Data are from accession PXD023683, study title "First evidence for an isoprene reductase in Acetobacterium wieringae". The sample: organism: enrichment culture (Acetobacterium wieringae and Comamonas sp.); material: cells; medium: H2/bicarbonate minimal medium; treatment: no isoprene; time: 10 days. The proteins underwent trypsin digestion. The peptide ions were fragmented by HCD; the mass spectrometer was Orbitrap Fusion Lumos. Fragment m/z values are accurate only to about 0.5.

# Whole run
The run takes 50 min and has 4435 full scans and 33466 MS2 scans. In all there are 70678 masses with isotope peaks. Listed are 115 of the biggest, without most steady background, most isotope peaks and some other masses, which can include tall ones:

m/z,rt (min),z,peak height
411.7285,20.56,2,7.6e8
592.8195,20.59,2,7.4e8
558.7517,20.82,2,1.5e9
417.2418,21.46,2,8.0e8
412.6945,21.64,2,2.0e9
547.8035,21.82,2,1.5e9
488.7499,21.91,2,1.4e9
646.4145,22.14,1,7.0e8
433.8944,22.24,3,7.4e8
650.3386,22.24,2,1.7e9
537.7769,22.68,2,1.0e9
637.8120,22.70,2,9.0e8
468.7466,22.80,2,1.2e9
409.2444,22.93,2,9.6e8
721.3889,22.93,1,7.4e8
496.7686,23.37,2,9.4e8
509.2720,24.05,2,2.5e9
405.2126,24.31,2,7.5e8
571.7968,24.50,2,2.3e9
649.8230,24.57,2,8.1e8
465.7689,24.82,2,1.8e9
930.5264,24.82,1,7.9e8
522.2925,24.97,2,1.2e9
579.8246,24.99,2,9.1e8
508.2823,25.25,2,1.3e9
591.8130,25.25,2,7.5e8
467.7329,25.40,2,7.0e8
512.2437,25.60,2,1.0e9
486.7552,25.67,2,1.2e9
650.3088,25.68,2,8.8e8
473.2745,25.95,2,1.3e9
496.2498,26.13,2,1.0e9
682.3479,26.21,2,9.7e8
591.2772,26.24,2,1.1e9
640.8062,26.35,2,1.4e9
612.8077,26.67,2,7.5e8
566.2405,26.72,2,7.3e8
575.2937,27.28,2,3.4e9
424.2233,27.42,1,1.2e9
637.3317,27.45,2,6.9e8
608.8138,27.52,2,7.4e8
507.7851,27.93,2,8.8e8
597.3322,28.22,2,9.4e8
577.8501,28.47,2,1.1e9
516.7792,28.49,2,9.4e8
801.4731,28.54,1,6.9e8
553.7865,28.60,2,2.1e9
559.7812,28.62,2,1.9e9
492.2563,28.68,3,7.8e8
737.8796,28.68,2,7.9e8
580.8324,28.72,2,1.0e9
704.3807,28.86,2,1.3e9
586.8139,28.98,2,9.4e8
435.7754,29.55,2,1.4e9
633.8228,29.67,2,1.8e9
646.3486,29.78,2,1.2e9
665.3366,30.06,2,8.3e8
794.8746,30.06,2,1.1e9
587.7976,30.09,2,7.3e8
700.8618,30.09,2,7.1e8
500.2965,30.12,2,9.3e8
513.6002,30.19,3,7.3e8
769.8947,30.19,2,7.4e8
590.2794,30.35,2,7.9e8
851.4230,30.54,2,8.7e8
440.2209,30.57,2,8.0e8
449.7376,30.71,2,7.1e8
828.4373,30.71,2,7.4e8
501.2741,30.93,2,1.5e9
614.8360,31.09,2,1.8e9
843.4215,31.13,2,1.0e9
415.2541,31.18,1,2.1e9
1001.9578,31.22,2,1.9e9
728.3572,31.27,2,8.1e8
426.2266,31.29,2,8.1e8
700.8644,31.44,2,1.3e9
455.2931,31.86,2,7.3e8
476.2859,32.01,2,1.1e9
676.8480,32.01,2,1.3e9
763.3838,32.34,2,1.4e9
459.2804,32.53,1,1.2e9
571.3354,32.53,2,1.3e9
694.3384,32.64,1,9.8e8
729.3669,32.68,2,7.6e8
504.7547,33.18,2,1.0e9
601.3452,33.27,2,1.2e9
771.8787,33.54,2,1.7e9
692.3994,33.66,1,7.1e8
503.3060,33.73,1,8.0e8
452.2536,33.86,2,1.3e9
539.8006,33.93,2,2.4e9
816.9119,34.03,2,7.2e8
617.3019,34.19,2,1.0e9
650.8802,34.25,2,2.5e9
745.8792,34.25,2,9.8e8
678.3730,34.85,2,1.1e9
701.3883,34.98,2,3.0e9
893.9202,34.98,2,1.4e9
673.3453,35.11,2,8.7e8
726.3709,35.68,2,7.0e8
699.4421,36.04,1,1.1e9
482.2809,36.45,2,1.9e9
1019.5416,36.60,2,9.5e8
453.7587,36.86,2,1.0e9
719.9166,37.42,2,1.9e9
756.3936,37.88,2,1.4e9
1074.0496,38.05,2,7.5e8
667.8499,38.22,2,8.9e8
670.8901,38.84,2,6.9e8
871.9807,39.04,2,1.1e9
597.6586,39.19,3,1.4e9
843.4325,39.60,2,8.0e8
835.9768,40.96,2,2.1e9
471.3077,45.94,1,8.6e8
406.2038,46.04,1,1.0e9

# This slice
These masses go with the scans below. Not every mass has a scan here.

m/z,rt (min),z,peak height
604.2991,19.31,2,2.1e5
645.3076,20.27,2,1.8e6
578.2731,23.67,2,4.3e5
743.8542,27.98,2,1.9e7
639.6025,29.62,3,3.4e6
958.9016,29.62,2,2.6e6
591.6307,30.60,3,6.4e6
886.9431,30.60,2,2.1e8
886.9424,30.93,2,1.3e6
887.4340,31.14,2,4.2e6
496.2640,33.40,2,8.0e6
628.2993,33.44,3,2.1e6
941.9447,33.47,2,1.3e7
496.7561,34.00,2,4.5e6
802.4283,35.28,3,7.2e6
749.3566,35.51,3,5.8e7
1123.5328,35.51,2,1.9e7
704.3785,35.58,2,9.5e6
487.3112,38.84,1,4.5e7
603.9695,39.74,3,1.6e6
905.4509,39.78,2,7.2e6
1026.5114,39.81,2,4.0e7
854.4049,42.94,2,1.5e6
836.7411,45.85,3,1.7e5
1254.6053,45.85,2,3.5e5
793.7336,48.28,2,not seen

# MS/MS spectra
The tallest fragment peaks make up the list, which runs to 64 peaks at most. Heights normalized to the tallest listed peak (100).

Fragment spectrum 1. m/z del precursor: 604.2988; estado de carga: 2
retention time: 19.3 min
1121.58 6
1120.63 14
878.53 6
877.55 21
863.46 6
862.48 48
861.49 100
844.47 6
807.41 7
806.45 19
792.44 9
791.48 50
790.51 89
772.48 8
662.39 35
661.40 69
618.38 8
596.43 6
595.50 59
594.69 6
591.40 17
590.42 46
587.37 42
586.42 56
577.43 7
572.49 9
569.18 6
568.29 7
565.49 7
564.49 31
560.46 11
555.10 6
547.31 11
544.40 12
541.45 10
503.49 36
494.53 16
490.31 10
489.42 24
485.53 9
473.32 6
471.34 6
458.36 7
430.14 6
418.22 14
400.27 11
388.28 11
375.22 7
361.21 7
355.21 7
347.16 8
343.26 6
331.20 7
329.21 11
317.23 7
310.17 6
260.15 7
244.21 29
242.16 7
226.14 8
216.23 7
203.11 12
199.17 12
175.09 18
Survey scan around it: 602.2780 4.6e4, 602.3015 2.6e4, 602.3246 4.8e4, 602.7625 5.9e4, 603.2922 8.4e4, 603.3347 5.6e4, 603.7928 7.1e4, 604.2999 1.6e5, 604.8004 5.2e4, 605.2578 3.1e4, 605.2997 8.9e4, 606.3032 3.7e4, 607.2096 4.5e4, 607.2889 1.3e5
First choice: KTTSGVSEGGER - secure, 99%
Fragment ions: 175.09 is y1 | 331.20 is b3 | 343.26 is y3-H2O | 361.21 is y3 | 400.27 is b4-H2O or y4-H2O | 418.22 is y4 or b4 | 458.36 is b5-NH3 | 547.31 is y5 | 595.50 is prec-H2O++ | 661.40 is b7 | 662.39 is b7 iso1 | 790.51 is y8 | 791.48 is y8 iso1 | 877.55 is y9 | 878.53 is y9 iso1

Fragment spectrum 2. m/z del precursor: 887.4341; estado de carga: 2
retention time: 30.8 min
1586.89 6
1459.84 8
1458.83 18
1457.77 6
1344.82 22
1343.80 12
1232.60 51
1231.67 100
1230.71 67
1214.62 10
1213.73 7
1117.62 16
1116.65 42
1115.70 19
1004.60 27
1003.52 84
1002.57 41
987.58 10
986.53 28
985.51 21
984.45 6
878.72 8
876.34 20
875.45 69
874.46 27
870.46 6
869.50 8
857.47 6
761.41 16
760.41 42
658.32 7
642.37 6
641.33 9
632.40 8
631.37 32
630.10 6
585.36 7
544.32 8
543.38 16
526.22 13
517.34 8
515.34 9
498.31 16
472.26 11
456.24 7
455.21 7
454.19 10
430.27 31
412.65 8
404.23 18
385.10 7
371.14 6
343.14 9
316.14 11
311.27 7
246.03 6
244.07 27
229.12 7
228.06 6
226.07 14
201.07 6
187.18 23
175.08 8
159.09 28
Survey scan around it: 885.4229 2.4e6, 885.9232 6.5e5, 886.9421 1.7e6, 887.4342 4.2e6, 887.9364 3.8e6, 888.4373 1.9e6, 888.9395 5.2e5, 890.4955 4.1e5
First choice: SVENIDIQN(deam)ENLSAAR - favoured, 80%; else SVENIDIQNEN(deam)LSAAR - outside chance, 10%
Fragment ions, taking the likeliest candidate: 159.09 is a2 | 175.08 is y1 | 187.18 is b2 | 229.12 is y2-NH3 | 316.14 is b3 | 404.23 is y4 | 430.27 is b4 | 515.34 is a5 | 517.34 is y5 | 526.22 is b5-NH3 | 543.38 is b5 | 631.37 is y6 | 632.40 is y6 iso1 | 641.33 is b6-NH3 | 658.32 is b6 | 760.41 is y7 | 761.41 is y7 iso1 | 857.47 is y8-H2O | 875.45 is y8 | 876.34 is y8 iso1 | 878.72 is prec-H2O++ | 985.51 is y9-H2O | 986.53 is y9-NH3 or a9 | 1003.52 is y9 | 1004.60 is y9 iso1 | 1116.65 is y10 | 1117.62 is y10 iso1 | 1213.73 is y11-H2O | 1214.62 is y11-NH3 | 1231.67 is y11 | 1232.60 is y11 iso1 | 1344.82 is y12 | 1457.77 is b13 | 1458.83 is y13 | 1459.84 is y13 iso1

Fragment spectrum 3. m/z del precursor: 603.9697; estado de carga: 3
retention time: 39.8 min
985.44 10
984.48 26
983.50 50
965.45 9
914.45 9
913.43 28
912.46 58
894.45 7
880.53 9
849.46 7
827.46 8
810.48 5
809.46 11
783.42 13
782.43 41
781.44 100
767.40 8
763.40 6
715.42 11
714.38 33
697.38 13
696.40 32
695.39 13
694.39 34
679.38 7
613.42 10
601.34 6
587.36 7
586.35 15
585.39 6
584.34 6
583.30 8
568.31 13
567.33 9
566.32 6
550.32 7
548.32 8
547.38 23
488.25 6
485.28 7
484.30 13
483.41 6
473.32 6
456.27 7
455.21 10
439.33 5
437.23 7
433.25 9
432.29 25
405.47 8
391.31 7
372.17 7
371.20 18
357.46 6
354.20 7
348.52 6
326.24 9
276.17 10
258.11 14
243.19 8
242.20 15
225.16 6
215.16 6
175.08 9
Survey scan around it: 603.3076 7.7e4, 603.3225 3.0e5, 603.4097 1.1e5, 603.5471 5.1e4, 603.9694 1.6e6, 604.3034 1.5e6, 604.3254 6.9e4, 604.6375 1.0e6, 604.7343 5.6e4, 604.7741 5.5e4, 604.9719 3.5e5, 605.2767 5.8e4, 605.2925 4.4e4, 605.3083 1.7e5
First choice: LQELETIAMSFDGVEK - secure, 99%
Fragment ions: 225.16 is b2-NH3 | 242.20 is b2 | 258.11 is y2-H2O | 276.17 is y2 | 354.20 is b3-NH3 | 371.20 is b3 | 372.17 is b3 iso1 | 391.31 is y7++ | 432.29 is y4 | 433.25 is y4 iso1 | 483.41 is y9-H2O++ | 484.30 is b4 | 547.38 is y5 | 548.32 is y5 iso1 | 585.39 is a5 | 613.42 is b5 | 694.39 is y6 | 695.39 is y6 iso1 | 696.40 is b6-H2O | 714.38 is b6 | 715.42 is b6 iso1 | 763.40 is y7-H2O | 781.44 is y7 | 782.43 is y7 iso1 | 809.46 is b7-H2O | 827.46 is b7 | 880.53 is b8-H2O | 894.45 is y8-H2O | 912.46 is y8 | 913.43 is y8 iso1 | 965.45 is y9-H2O | 983.50 is y9 | 984.48 is y9 iso1

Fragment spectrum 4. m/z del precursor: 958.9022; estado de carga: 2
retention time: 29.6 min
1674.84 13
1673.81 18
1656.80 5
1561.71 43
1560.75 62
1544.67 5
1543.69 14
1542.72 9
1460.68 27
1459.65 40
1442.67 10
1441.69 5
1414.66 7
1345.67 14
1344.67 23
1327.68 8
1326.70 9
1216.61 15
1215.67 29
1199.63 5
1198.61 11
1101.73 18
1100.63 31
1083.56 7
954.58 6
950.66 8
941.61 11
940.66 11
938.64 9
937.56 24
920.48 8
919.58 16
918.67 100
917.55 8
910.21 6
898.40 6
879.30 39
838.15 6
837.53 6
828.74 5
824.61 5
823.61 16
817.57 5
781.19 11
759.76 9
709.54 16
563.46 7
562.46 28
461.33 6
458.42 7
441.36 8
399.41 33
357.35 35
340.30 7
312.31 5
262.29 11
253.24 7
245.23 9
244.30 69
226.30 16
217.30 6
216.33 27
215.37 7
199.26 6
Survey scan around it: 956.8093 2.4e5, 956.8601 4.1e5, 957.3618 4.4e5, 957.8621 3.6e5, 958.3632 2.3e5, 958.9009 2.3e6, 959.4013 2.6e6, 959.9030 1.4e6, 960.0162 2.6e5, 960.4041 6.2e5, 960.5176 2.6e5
First choice: NELTDEDYNNFYHDK - secure, 99%
Fragment ions: 216.33 is a2 | 226.30 is b2-H2O | 244.30 is b2 | 262.29 is y2 | 340.30 is b3-NH3 | 357.35 is b3 | 399.41 is y3 | 441.36 is b4-NH3 | 458.42 is b4 | 562.46 is y4 | 563.46 is y4 iso1 | 709.54 is y5 | 781.19 is y12++ | 817.57 is b7 | 823.61 is y6 | 824.61 is y6 iso1 | 837.53 is y13++ | 937.56 is y7 | 938.64 is y7 iso1 | 1083.56 is y8-NH3 | 1100.63 is y8 | 1101.73 is y8 iso1 | 1198.61 is y9-NH3 | 1199.63 is y9-NH3 iso1 | 1215.67 is y9 | 1216.61 is y9 iso1 | 1326.70 is y10-H2O | 1344.67 is y10 | 1345.67 is y10 iso1 | 1441.69 is y11-H2O | 1442.67 is y11-NH3 | 1459.65 is y11 | 1460.68 is y11 iso1 | 1542.72 is y12-H2O | 1543.69 is y12-NH3 | 1544.67 is y12-NH3 iso1 | 1560.75 is y12 | 1561.71 is y12 iso1 | 1656.80 is y13-NH3 | 1673.81 is y13 | 1674.84 is y13 iso1

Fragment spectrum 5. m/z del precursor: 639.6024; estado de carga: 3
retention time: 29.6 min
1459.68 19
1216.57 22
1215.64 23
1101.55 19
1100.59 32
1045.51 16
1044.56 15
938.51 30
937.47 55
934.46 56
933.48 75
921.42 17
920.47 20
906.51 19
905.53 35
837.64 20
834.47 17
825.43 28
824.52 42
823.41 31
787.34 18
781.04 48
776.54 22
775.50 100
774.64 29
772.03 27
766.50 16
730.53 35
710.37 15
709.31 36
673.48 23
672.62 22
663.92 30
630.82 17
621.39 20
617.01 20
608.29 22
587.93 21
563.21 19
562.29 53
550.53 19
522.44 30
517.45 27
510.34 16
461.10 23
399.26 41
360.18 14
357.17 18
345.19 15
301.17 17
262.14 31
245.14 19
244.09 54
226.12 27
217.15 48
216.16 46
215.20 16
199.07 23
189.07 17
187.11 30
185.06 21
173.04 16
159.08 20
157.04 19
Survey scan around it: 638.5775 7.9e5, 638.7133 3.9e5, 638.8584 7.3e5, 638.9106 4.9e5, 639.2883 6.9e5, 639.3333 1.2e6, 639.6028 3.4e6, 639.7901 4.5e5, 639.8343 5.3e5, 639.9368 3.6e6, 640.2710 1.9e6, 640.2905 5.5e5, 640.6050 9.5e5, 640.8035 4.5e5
The same neutral mass as scan 4, at another charge and at about the same time. Shared peaks include that scan's y5, y6, y7, y8, y9, y11, y12++ and y13++.
First choice: NELTDEDYNNFYHDK - secure, 99%
Fragment ions: 216.16 is a2 | 226.12 is b2-H2O | 244.09 is b2 | 262.14 is y2 | 357.17 is b3 | 399.26 is y3 | 562.29 is y4 | 563.21 is y4 iso1 | 608.29 is y9++ | 663.92 is y10-H2O++ | 672.62 is y10++ | 709.31 is y5 | 710.37 is y5 iso1 | 730.53 is y11++ | 772.03 is y12-H2O++ | 781.04 is y12++ | 823.41 is y6 | 837.64 is y13++ | 937.47 is y7 | 938.51 is y7 iso1 | 1100.59 is y8 | 1101.55 is y8 iso1 | 1215.64 is y9 | 1216.57 is y9 iso1 | 1459.68 is y11

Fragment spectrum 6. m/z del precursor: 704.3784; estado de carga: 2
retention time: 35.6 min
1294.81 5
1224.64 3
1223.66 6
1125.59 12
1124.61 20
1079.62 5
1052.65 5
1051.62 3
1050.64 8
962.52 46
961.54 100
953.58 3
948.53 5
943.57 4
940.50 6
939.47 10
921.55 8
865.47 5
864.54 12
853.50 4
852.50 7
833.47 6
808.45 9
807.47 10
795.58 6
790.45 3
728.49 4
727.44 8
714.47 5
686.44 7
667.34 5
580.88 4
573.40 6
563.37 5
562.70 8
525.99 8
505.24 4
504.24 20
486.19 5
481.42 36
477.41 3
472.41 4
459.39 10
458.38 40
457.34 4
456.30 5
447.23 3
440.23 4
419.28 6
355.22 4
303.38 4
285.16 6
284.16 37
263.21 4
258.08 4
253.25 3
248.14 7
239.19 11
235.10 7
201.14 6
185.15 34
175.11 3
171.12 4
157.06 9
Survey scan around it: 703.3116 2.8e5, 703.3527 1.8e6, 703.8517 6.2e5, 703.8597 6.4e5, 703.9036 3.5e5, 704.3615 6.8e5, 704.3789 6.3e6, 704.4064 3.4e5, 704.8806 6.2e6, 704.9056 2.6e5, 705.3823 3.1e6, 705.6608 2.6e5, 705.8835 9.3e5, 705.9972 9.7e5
First choice: IAVYPGSFDPITK - secure, 99%
Fragment ions: 157.06 is a2 | 185.15 is b2 | 248.14 is y2 | 284.16 is b3 | 419.28 is a4 | 440.23 is y4-H2O | 447.23 is b4 | 458.38 is y4 | 459.39 is y4 iso1 | 481.42 is y9++ | 573.40 is y5 | 790.45 is y7-NH3 | 807.47 is y7 | 864.54 is y8 | 865.47 is y8 iso1 | 943.57 is y9-H2O | 961.54 is y9 | 962.52 is y9 iso1 | 1124.61 is y10 | 1125.59 is y10 iso1 | 1223.66 is y11 | 1224.64 is y11 iso1 | 1294.81 is y12

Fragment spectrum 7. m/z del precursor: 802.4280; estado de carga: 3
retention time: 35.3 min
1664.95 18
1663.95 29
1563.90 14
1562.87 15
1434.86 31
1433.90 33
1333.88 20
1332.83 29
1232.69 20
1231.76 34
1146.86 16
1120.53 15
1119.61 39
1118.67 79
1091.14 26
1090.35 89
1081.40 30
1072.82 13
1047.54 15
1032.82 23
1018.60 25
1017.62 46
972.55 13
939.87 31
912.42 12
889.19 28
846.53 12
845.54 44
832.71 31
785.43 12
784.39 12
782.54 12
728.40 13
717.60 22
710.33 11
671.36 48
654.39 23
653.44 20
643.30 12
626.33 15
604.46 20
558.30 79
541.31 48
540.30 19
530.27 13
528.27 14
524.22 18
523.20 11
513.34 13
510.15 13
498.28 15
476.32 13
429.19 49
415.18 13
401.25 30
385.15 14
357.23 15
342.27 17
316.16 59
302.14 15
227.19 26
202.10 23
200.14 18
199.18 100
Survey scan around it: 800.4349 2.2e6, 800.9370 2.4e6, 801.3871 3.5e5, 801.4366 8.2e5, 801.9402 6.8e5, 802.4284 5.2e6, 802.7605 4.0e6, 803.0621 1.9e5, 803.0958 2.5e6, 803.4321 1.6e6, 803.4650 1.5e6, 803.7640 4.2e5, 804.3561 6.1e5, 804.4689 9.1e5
First choice: IIDGETLTETTITGDGAIKDTLK - secure, 99%
Fragment ions: 199.18 is a2 | 227.19 is b2 | 342.27 is b3 | 476.32 is y4 | 528.27 is b5 | 604.46 is y5 | 717.60 is y6 or y14++ | 832.71 is y16++ | 845.54 is y8 | 846.53 is y8 iso1 | 889.19 is y17++ | 939.87 is y18++ | 972.55 is b9 | 1017.62 is y10 | 1018.60 is y10 iso1 | 1032.82 is y20++ | 1090.35 is y21++ | 1118.67 is y11 | 1119.61 is y11 iso1 | 1146.86 is y22++ | 1231.76 is y12 | 1232.69 is y12 iso1 | 1332.83 is y13 | 1333.88 is y13 iso1 | 1433.90 is y14 | 1434.86 is y14 iso1 | 1562.87 is y15 | 1563.90 is y15 iso1 | 1663.95 is y16 | 1664.95 is y16 iso1

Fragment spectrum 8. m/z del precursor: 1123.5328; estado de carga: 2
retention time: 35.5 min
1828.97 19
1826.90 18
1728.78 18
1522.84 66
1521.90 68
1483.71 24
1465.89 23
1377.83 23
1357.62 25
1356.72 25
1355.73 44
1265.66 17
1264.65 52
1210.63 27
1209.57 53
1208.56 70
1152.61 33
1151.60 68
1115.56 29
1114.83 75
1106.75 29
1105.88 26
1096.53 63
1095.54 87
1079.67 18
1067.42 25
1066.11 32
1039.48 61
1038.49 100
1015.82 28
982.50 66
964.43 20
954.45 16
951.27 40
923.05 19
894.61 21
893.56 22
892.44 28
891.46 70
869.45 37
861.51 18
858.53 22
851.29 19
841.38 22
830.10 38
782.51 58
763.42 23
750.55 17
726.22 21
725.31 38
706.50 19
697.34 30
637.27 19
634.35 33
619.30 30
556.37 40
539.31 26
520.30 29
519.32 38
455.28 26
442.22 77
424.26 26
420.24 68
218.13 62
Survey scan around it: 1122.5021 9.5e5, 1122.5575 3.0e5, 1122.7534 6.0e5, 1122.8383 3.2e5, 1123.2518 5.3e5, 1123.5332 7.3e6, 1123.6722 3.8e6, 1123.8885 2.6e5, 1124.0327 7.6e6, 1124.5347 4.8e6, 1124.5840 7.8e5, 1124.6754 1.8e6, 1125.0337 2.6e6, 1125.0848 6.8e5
First choice: DTEGGAGHGSLIIFGAEDVSDAK - secure, 99%
Fragment ions: 218.13 is y2 | 420.24 is y4 | 442.22 is b5-H2O | 519.32 is y5 | 634.35 is y6 | 697.34 is a8 | 725.31 is b8 | 726.22 is b8 iso1 | 763.42 is y7 | 782.51 is b9 | 830.10 is y16++ | 841.38 is a10 | 851.29 is b10-H2O | 858.53 is y17++ | 869.45 is b10 | 891.46 is y9 | 892.44 is y9 iso1 | 951.27 is y20++ | 954.45 is a11 | 964.43 is b11-H2O | 982.50 is b11 | 1015.82 is y21++ | 1038.49 is y10 | 1039.48 is y10 iso1 | 1066.11 is y22++ | 1095.54 is b12 | 1096.53 is b12 iso1 | 1114.83 is prec-H2O++ | 1151.60 is y11 | 1152.61 is y11 iso1 | 1208.56 is b13 | 1209.57 is b13 iso1 | 1264.65 is y12 | 1265.66 is y12 iso1 | 1355.73 is b14 | 1356.72 is b14 iso1 | 1377.83 is y13 | 1465.89 is b16-H2O | 1483.71 is b16 | 1521.90 is y15 | 1522.84 is y15 iso1 | 1826.90 is b19

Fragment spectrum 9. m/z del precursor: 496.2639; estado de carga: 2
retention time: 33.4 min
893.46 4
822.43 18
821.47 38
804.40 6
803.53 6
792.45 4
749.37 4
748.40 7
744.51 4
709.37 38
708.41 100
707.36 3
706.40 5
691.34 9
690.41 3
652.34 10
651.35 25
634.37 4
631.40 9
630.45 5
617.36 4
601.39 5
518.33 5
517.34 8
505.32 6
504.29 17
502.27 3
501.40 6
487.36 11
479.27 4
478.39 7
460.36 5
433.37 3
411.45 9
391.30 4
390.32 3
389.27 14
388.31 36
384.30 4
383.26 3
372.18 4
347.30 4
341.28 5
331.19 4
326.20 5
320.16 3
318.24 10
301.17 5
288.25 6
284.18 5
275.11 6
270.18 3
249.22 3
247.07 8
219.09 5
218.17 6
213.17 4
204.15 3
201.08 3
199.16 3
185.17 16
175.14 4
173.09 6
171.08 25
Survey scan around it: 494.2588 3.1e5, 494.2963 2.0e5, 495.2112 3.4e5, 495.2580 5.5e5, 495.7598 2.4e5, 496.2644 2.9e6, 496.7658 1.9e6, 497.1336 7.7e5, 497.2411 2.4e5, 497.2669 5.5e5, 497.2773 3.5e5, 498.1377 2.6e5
First choice: GLLGFDANGK - secure, 99%
Fragment ions: 171.08 is b2 | 204.15 is y2 | 284.18 is b3 | 301.17 is y3-NH3 | 318.24 is y3 | 341.28 is b4 | 389.27 is y4 | 390.32 is y4 iso1 | 411.45 is y8++ | 460.36 is a5 | 487.36 is prec-H2O++ | 504.29 is y5 | 505.32 is y5 iso1 | 634.37 is y6-NH3 | 651.35 is y6 | 652.34 is y6 iso1 | 690.41 is y7-H2O | 691.34 is y7-NH3 | 708.41 is y7 | 709.37 is y7 iso1 | 803.53 is y8-H2O | 821.47 is y8 | 822.43 is y8 iso1

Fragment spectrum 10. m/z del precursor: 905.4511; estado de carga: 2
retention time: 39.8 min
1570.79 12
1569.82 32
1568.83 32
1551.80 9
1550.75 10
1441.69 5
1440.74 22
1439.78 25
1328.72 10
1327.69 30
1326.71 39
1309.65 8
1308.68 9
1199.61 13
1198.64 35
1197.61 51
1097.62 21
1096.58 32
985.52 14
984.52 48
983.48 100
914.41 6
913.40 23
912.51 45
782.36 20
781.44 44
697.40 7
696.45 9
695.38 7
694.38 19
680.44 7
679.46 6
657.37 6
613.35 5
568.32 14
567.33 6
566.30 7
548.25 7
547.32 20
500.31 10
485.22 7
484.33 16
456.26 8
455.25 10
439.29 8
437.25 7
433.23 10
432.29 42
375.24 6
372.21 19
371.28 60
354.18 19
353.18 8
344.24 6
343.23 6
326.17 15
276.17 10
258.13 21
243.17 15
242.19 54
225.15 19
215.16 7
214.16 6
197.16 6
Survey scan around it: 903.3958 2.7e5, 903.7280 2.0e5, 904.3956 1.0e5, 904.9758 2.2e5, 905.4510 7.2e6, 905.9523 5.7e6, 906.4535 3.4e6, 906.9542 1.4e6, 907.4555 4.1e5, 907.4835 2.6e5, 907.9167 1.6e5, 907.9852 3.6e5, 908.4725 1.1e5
The same neutral mass as scan 3, at another charge and at about the same time. Shared peaks include that scan's b5, y2, y4, y5, y6, y7, y8 and y9.
First choice: LQELETIAMSFDGVEK - secure, 99%
Fragment ions: 214.16 is a2 | 225.15 is b2-NH3 | 242.19 is b2 | 258.13 is y2-H2O | 276.17 is y2 | 343.23 is a3 | 353.18 is b3-H2O | 354.18 is b3-NH3 | 371.28 is b3 | 372.21 is b3 iso1 | 375.24 is y3 | 432.29 is y4 | 433.23 is y4 iso1 | 484.33 is b4 | 485.22 is b4 iso1 | 547.32 is y5 | 548.25 is y5 iso1 | 613.35 is b5 | 694.38 is y6 | 695.38 is y6 iso1 | 696.45 is b6-H2O | 781.44 is y7 | 782.36 is y7 iso1 | 912.51 is y8 | 913.40 is y8 iso1 | 983.48 is y9 | 984.52 is y9 iso1 | 1096.58 is y10 | 1097.62 is y10 iso1 | 1197.61 is y11 | 1198.64 is y11 iso1 | 1308.68 is y12-H2O | 1326.71 is y12 | 1327.69 is y12 iso1 | 1439.78 is y13 | 1440.74 is y13 iso1 | 1550.75 is y14-H2O | 1568.83 is y14 | 1569.82 is y14 iso1

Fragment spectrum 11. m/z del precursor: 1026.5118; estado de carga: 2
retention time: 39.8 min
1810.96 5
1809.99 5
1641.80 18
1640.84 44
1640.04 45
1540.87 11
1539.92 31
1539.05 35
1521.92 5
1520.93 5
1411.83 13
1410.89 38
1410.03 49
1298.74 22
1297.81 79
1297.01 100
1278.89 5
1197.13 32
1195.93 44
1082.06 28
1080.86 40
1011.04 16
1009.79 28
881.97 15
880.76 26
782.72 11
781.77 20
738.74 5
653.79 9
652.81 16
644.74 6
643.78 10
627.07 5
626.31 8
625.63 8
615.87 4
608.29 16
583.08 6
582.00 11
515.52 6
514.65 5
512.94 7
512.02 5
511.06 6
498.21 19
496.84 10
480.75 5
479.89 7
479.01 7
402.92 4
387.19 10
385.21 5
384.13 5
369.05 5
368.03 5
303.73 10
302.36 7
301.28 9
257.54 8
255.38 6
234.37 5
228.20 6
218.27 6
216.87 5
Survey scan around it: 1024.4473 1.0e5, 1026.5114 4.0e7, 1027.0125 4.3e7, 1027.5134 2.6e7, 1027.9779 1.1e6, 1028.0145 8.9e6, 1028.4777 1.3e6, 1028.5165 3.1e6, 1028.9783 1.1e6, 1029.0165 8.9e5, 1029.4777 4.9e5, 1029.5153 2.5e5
First choice: ELGLTEITDAEVEAATYAR - secure, 99%
Fragment ions: 514.65 is b5 | 625.63 is b6-H2O | 643.78 is b6 | 652.81 is y6 | 653.79 is y6 iso1 | 738.74 is b7-H2O | 781.77 is y7 | 782.72 is y7 iso1 | 880.76 is y8 | 1009.79 is y9 | 1080.86 is y10 | 1082.06 is y10 iso1 | 1195.93 is y11 | 1197.13 is y11 iso1 | 1278.89 is y12-H2O | 1297.01 is y12 | 1297.81 is y12 iso1 | 1410.03 is y13 | 1410.89 is y13 iso1 | 1520.93 is y14-H2O | 1539.05 is y14 | 1539.92 is y14 iso1 | 1640.04 is y15 | 1640.84 is y15 iso1

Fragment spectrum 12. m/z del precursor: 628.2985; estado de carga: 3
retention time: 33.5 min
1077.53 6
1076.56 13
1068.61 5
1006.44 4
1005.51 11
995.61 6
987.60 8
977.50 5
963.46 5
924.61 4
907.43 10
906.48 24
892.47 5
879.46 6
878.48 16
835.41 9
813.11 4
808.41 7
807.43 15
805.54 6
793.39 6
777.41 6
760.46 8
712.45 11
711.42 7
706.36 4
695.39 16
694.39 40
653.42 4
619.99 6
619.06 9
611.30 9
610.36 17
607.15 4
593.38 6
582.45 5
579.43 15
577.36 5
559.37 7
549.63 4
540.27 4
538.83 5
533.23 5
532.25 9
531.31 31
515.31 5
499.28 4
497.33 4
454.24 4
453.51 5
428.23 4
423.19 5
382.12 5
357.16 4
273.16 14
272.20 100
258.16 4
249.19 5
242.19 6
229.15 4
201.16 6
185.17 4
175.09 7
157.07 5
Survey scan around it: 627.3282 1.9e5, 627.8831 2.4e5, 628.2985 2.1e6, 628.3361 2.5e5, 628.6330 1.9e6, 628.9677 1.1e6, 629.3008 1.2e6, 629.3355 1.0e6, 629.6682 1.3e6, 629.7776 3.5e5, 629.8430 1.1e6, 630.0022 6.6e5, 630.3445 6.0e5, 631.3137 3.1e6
First choice: LDYGQEEAVALYGSDPR - secure, 99%
Fragment ions: 175.09 is y1 | 201.16 is a2 | 229.15 is b2 | 272.20 is y2 | 531.31 is y5 | 532.25 is y5 iso1 | 538.83 is b10++ | 559.37 is b5-H2O | 577.36 is b5 | 694.39 is y6 | 695.39 is y6 iso1 | 706.36 is b6 | 807.43 is y7 | 808.41 is y7 iso1 | 835.41 is b7 | 878.48 is y8 | 879.46 is y8 iso1 | 906.48 is b8 | 907.43 is b8 iso1 | 977.50 is y9 | 1005.51 is b9 | 1006.44 is b9 iso1 | 1076.56 is b10 | 1077.53 is b10 iso1

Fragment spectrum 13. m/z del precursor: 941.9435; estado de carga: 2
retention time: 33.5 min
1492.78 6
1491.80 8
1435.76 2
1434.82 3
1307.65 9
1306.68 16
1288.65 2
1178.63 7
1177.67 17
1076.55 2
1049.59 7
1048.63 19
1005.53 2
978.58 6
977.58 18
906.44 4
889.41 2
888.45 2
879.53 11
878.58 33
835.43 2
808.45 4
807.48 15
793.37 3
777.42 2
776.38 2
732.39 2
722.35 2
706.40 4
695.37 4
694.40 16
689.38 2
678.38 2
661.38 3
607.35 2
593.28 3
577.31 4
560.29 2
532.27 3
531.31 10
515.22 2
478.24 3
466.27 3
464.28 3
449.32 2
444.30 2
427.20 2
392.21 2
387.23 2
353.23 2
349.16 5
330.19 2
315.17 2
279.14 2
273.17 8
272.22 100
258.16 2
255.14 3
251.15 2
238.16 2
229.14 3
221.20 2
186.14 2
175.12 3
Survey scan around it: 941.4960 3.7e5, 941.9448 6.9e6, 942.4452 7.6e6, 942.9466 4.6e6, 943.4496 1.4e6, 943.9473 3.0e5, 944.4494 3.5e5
The same neutral mass as scan 12, at another charge and at about the same time. Recurring here: scan 12's b10, y1, y2, y5, y6, y7, y8 and y9.
First choice: LDYGQEEAVALYGSDPR - secure, 99%
Fragment ions: 175.12 is y1 | 229.14 is b2 | 255.14 is y2-NH3 | 272.22 is y2 | 387.23 is y3 | 449.32 is b4 | 531.31 is y5 | 532.27 is y5 iso1 | 560.29 is b5-NH3 | 577.31 is b5 | 678.38 is a6 | 689.38 is b6-NH3 | 694.40 is y6 | 695.37 is y6 iso1 | 706.40 is b6 | 807.48 is y7 | 808.45 is y7 iso1 | 835.43 is b7 | 878.58 is y8 | 879.53 is y8 iso1 | 888.45 is b8-H2O | 889.41 is b8-NH3 | 906.44 is b8 | 977.58 is y9 | 978.58 is y9 iso1 | 1005.53 is b9 | 1048.63 is y10 | 1049.59 is y10 iso1 | 1076.55 is b10 | 1177.67 is y11 | 1178.63 is y11 iso1 | 1288.65 is y12-H2O | 1306.68 is y12 | 1307.65 is y12 iso1 | 1434.82 is y13 | 1435.76 is y13 iso1 | 1491.80 is y14 | 1492.78 is y14 iso1

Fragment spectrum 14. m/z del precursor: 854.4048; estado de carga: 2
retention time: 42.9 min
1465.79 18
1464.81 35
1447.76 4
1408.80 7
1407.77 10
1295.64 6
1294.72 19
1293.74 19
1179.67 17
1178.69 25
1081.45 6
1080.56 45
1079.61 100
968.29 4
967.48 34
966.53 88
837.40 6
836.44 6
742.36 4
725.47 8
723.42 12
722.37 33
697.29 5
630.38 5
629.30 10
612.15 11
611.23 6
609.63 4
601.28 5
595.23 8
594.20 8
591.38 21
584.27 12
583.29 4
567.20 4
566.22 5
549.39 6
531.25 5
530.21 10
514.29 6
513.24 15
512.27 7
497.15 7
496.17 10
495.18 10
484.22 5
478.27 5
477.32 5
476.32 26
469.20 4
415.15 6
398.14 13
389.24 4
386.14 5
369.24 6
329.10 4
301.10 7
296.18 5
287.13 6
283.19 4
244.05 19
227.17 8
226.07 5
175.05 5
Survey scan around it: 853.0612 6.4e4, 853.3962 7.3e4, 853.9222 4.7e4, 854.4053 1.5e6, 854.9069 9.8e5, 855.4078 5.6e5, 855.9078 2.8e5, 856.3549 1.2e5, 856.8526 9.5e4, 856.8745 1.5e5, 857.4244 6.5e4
First choice: DQGNDVLLMMDSLTR - secure, 99%
Fragment ions: 175.05 is y1 | 226.07 is b2-H2O | 227.17 is b2-NH3 | 244.05 is b2 | 283.19 is b3-H2O | 301.10 is b3 | 389.24 is y3 | 398.14 is b4-NH3 | 415.15 is b4 | 476.32 is y4 | 477.32 is y4 iso1 | 512.27 is b5-H2O | 513.24 is b5-NH3 | 514.29 is b5-NH3 iso1 | 530.21 is b5 | 531.25 is b5 iso1 | 591.38 is y5 | 601.28 is a6 | 611.23 is b6-H2O | 612.15 is b6-NH3 | 629.30 is b6 | 630.38 is b6 iso1 | 722.37 is y6 | 723.42 is y6 iso1 | 725.47 is b7-NH3 | 742.36 is b7 | 836.44 is y7-NH3 | 966.53 is y8 | 967.48 is y8 iso1 | 1079.61 is y9 | 1080.56 is y9 iso1 | 1178.69 is y10 | 1179.67 is y10 iso1 | 1293.74 is y11 | 1294.72 is y11 iso1 | 1407.77 is y12 | 1408.80 is y12 iso1 | 1447.76 is y13-NH3 | 1464.81 is y13 | 1465.79 is y13 iso1

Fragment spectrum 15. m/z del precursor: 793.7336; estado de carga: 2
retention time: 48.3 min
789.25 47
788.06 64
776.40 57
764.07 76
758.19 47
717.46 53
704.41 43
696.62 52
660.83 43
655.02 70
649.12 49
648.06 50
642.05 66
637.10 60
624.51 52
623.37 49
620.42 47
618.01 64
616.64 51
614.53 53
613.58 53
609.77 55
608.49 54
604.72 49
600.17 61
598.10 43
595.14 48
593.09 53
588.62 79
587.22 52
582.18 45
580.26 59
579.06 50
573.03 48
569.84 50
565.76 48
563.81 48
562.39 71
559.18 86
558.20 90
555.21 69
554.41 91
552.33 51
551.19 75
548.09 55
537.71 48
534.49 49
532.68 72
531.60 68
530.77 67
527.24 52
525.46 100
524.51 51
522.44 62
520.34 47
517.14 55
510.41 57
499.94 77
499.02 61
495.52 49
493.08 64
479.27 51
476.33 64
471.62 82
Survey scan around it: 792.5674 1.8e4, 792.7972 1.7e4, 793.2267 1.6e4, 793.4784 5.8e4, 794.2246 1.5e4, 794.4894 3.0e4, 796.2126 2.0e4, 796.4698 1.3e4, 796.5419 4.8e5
First choice: no confident match

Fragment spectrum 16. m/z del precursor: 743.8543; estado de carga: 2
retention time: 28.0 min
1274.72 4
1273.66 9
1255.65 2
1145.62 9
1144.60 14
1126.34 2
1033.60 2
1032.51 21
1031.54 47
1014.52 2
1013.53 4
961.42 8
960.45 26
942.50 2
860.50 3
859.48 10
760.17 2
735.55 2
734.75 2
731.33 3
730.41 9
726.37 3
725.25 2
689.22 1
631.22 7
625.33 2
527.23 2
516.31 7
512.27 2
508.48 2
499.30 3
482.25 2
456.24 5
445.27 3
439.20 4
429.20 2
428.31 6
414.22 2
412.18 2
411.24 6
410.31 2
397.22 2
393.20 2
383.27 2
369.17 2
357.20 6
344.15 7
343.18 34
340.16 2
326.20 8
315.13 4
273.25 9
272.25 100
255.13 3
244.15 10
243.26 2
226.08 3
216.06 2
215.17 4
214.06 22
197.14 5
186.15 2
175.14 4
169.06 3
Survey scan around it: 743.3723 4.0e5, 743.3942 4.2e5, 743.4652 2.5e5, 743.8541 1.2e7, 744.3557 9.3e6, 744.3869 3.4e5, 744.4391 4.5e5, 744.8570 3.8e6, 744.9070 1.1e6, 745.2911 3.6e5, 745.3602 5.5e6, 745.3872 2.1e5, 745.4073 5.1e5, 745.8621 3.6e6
First choice: VNEIATEVDEDPR - secure, 99%
Fragment ions: 175.14 is y1 | 186.15 is a2 | 197.14 is b2-NH3 | 214.06 is b2 | 255.13 is y2-NH3 | 272.25 is y2 | 315.13 is a3 | 326.20 is b3-NH3 | 343.18 is b3 | 369.17 is y3-H2O | 428.31 is a4 | 439.20 is b4-NH3 | 456.24 is b4 | 516.31 is y4 | 631.22 is y5 | 730.41 is y6 | 731.33 is y6 iso1 | 859.48 is y7 | 860.50 is y7 iso1 | 942.50 is y8-H2O | 960.45 is y8 | 961.42 is y8 iso1 | 1013.53 is y9-H2O | 1031.54 is y9 | 1032.51 is y9 iso1 | 1144.60 is y10 | 1145.62 is y10 iso1 | 1255.65 is y11-H2O | 1273.66 is y11 | 1274.72 is y11 iso1

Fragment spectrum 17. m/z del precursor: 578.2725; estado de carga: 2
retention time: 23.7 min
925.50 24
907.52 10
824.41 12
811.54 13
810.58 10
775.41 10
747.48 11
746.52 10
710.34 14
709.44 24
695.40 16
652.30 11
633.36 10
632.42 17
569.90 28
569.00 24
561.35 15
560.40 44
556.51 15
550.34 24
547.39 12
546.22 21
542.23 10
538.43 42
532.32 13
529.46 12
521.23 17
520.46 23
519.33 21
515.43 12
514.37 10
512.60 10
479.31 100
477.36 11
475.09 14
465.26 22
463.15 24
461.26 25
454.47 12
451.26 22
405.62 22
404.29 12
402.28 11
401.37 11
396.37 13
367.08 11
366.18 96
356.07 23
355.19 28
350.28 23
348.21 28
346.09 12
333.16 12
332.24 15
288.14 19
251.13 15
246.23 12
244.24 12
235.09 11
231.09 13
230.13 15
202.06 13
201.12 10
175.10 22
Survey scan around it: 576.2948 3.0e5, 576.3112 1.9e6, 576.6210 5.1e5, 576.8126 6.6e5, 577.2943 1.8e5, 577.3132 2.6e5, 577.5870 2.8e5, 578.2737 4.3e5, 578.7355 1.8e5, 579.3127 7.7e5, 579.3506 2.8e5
First choice: DDDTGNHIIR - secure, 99%
Fragment ions: 175.10 is y1 | 231.09 is b2 | 288.14 is y2 | 346.09 is b3 | 355.19 is y6++ | 401.37 is y3 | 538.43 is y4 | 652.30 is y5 | 709.44 is y6 | 710.34 is y6 iso1 | 810.58 is y7 | 907.52 is y8-H2O | 925.50 is y8

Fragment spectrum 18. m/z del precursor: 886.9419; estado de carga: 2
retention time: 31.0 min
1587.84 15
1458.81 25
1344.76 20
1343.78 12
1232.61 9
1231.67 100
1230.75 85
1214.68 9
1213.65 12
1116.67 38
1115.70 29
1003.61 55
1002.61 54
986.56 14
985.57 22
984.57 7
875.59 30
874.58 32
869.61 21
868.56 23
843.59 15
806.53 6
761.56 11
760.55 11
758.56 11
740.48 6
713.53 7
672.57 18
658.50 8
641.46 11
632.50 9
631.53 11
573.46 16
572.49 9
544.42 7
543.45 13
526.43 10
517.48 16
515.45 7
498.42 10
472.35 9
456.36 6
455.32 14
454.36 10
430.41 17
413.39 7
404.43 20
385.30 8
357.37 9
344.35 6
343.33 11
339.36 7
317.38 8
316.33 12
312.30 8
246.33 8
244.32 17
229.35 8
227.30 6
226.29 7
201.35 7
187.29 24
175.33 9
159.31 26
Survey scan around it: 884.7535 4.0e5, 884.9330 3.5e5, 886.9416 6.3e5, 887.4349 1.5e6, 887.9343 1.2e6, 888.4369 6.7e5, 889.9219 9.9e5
First choice: SVENIDIQNENLSAAR - secure, 99%
Fragment ions: 159.31 is a2 | 175.33 is y1 | 187.29 is b2 | 229.35 is y2-NH3 | 246.33 is y2 | 316.33 is b3 | 317.38 is y3 | 404.43 is y4 | 413.39 is b4-NH3 | 430.41 is b4 | 515.45 is a5 | 517.48 is y5 | 526.43 is b5-NH3 | 543.45 is b5 | 631.53 is y6 | 641.46 is b6-NH3 | 658.50 is b6 | 672.57 is y12++ | 760.55 is y7 | 843.59 is y15++ | 874.58 is y8 | 984.57 is y9-H2O | 985.57 is y9-NH3 | 986.56 is y9-NH3 iso1 | 1002.61 is y9 | 1115.70 is y10 | 1213.65 is y11-NH3 | 1214.68 is y11-NH3 iso1 | 1230.75 is y11 | 1343.78 is y12

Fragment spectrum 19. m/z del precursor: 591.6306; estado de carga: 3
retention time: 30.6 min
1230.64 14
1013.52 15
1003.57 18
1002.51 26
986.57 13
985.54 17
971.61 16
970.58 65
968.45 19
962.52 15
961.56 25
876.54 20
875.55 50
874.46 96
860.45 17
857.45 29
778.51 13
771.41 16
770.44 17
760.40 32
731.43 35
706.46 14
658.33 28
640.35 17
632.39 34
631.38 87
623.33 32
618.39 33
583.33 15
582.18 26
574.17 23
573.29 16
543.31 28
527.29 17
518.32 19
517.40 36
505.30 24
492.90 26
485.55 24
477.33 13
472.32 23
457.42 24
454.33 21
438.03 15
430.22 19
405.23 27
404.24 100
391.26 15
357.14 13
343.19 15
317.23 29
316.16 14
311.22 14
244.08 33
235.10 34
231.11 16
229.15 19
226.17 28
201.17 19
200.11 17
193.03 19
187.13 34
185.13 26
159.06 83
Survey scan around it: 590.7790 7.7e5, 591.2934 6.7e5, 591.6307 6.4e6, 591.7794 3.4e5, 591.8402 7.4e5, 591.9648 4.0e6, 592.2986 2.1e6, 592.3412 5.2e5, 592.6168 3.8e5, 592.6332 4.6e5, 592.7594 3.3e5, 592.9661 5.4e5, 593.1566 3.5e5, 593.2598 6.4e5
The same neutral mass as scan 18, in a different charge state and at about the same time. The peaks in common include that scan's y3, y4, y5, y6, y7, y8, y9 and y11.
First choice: SVENIDIQNENLSAAR - secure, 99%
Fragment ions: 159.06 is a2 or y3++ | 187.13 is b2 | 229.15 is y2-NH3 | 316.16 is b3 | 317.23 is y3 | 404.24 is y4 | 405.23 is y4 iso1 | 430.22 is b4 | 438.03 is y8++ | 492.90 is y9-H2O++ | 517.40 is y5 | 543.31 is b5 | 631.38 is y6 | 632.39 is y6 iso1 | 640.35 is b6-H2O | 658.33 is b6 | 760.40 is y7 | 857.45 is y8-NH3 | 874.46 is y8 | 875.55 is y8 iso1 | 985.54 is y9-NH3 or a9 | 1002.51 is y9 | 1003.57 is y9 iso1 | 1013.52 is b9 | 1230.64 is y11

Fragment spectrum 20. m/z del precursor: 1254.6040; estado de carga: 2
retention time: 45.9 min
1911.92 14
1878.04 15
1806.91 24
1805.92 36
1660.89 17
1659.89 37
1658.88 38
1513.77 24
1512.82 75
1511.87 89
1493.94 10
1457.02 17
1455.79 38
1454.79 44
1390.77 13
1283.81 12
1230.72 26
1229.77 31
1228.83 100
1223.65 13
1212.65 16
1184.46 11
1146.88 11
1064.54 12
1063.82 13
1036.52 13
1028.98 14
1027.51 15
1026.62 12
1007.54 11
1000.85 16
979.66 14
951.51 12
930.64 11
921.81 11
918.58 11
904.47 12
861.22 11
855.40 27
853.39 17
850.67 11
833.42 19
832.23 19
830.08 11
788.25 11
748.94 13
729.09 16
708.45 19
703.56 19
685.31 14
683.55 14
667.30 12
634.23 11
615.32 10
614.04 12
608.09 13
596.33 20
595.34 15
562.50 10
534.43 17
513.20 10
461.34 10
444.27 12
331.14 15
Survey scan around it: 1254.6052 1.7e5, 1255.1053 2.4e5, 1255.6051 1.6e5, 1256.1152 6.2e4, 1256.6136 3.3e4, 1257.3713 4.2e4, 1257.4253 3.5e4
First choice: STGIGDTAFFGPEPEFFIFDSVK - probable, 90%
Fragment ions: 513.20 is b6-H2O | 595.34 is y5 | 685.31 is b8-H2O | 708.45 is y6 | 830.08 is y14++ | 833.42 is b9-NH3 | 855.40 is y7 | 979.66 is b10-H2O | 1036.52 is b11-H2O | 1228.83 is y10 | 1229.77 is y10 iso1 | 1454.79 is y12 | 1455.79 is y12 iso1 | 1511.87 is y13 | 1512.82 is y13 iso1 | 1658.88 is y14 | 1659.89 is y14 iso1 | 1805.92 is y15 | 1806.91 is y15 iso1

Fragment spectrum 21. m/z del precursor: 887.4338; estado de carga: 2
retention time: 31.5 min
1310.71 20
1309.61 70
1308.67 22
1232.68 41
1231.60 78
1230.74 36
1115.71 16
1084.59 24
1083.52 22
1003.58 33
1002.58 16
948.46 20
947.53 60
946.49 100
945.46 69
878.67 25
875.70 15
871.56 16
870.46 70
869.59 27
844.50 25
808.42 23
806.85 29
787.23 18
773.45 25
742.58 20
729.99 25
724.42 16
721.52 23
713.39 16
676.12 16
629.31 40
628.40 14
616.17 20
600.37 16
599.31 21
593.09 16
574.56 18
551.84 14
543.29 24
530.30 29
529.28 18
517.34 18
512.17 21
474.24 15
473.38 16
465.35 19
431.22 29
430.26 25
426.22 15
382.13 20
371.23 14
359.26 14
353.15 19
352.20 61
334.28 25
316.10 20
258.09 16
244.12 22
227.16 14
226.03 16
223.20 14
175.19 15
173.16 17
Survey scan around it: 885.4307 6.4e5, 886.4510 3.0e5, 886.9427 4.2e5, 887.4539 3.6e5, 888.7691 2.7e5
First choice: SVENIDIQNEN(deam)LSAAR - outside chance, 30%; else SVENIDIQN(deam)ENLSAAR - outside chance, 15%
Fragment ions, taking the likeliest candidate: 175.19 is y1 | 316.10 is b3 | 430.26 is b4 | 517.34 is y5 | 543.29 is b5 | 729.99 is y13++ | 875.70 is y8 | 878.67 is prec-H2O++ | 1003.58 is y9 | 1231.60 is y11 | 1232.68 is y11 iso1

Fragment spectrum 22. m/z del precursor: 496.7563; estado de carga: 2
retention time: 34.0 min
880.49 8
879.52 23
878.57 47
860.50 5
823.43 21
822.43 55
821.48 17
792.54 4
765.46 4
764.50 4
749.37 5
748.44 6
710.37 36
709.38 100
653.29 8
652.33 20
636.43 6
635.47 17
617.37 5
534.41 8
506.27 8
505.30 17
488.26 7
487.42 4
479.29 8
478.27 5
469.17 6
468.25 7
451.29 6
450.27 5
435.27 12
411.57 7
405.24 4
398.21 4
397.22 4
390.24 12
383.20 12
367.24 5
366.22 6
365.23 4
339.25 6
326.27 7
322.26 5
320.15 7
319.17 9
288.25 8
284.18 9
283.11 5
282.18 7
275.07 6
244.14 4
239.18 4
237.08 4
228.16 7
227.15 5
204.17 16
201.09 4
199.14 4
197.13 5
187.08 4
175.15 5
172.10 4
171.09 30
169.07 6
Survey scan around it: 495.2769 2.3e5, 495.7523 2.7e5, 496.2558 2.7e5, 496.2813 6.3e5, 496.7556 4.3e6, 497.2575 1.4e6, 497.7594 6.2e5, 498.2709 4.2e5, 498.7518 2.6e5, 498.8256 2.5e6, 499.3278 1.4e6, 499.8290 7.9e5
Against scan 9, the neutral mass is about 0.98 Da heavier. The peaks in common include scan 9's b2, b3 and y2.
First choice: GLLGFDAN(deam)GK - secure, 98%
Fragment ions: 171.09 is b2 | 204.17 is y2 | 284.18 is b3 | 319.17 is y3 | 390.24 is y4 | 505.30 is y5 | 652.33 is y6 | 653.29 is y6 iso1 | 709.38 is y7 | 710.37 is y7 iso1 | 822.43 is y8 | 823.43 is y8 iso1

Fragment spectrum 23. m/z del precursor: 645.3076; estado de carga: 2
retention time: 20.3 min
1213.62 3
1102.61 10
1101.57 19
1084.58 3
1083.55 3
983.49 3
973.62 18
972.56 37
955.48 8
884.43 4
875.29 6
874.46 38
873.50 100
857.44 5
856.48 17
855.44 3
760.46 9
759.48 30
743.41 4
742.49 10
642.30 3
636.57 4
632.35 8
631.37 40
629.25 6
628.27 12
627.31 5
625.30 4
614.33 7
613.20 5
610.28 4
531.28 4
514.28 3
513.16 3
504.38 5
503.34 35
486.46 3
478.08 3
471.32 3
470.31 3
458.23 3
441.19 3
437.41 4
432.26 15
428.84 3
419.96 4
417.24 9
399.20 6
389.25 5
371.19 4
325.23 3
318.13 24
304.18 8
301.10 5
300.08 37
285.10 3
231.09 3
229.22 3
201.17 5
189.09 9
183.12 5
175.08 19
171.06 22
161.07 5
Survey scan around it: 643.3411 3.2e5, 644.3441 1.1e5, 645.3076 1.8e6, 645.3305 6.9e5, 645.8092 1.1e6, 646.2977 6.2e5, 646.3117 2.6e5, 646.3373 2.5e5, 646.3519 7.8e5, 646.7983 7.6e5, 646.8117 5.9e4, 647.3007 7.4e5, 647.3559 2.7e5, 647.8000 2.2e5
First choice: STEVNQQAQER - secure, 99%
Fragment ions: 161.07 is a2 | 171.06 is b2-H2O | 175.08 is y1 | 189.09 is b2 | 300.08 is b3-H2O | 304.18 is y2 | 318.13 is b3 | 389.25 is a4 | 399.20 is b4-H2O | 417.24 is b4 | 432.26 is y3 | 437.41 is y7++ | 503.34 is y4 | 504.38 is y4 iso1 | 514.28 is b5-NH3 | 531.28 is b5 | 614.33 is y5-NH3 | 631.37 is y5 | 632.35 is y5 iso1 | 642.30 is b6-NH3 | 759.48 is y6 | 760.46 is y6 iso1 | 855.44 is y7-H2O | 856.48 is y7-NH3 | 857.44 is y7-NH3 iso1 | 873.50 is y7 | 874.46 is y7 iso1 | 955.48 is y8-NH3 | 972.56 is y8 | 973.62 is y8 iso1 | 1083.55 is y9-H2O | 1084.58 is y9-NH3 | 1101.57 is y9 | 1102.61 is y9 iso1

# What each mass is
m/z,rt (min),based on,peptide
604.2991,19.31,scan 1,KTTSGVSEGGER
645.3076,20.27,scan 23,STEVNQQAQER
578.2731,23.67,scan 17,DDDTGNHIIR
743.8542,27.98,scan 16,VNEIATEVDEDPR
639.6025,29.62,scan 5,NELTDEDYNNFYHDK
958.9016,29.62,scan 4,NELTDEDYNNFYHDK
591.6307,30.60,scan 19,SVENIDIQNENLSAAR
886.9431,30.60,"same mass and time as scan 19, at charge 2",SVENIDIQNENLSAAR
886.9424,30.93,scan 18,SVENIDIQNENLSAAR
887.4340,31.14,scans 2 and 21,SVENIDIQN(deam)ENLSAAR (site uncertain)
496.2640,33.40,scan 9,GLLGFDANGK
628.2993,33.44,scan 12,LDYGQEEAVALYGSDPR
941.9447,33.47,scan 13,LDYGQEEAVALYGSDPR
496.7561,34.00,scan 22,GLLGFDAN(deam)GK
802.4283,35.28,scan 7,IIDGETLTETTITGDGAIKDTLK
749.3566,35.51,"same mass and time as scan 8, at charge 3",DTEGGAGHGSLIIFGAEDVSDAK
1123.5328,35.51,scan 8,DTEGGAGHGSLIIFGAEDVSDAK
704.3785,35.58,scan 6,IAVYPGSFDPITK
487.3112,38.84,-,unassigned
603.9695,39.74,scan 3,LQELETIAMSFDGVEK
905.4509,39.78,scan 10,LQELETIAMSFDGVEK
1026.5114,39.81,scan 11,ELGLTEITDAEVEAATYAR
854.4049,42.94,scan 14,DQGNDVLLMMDSLTR
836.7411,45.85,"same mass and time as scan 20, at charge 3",STGIGDTAFFGPEPEFFIFDSVK
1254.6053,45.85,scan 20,STGIGDTAFFGPEPEFFIFDSVK
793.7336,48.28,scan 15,unassigned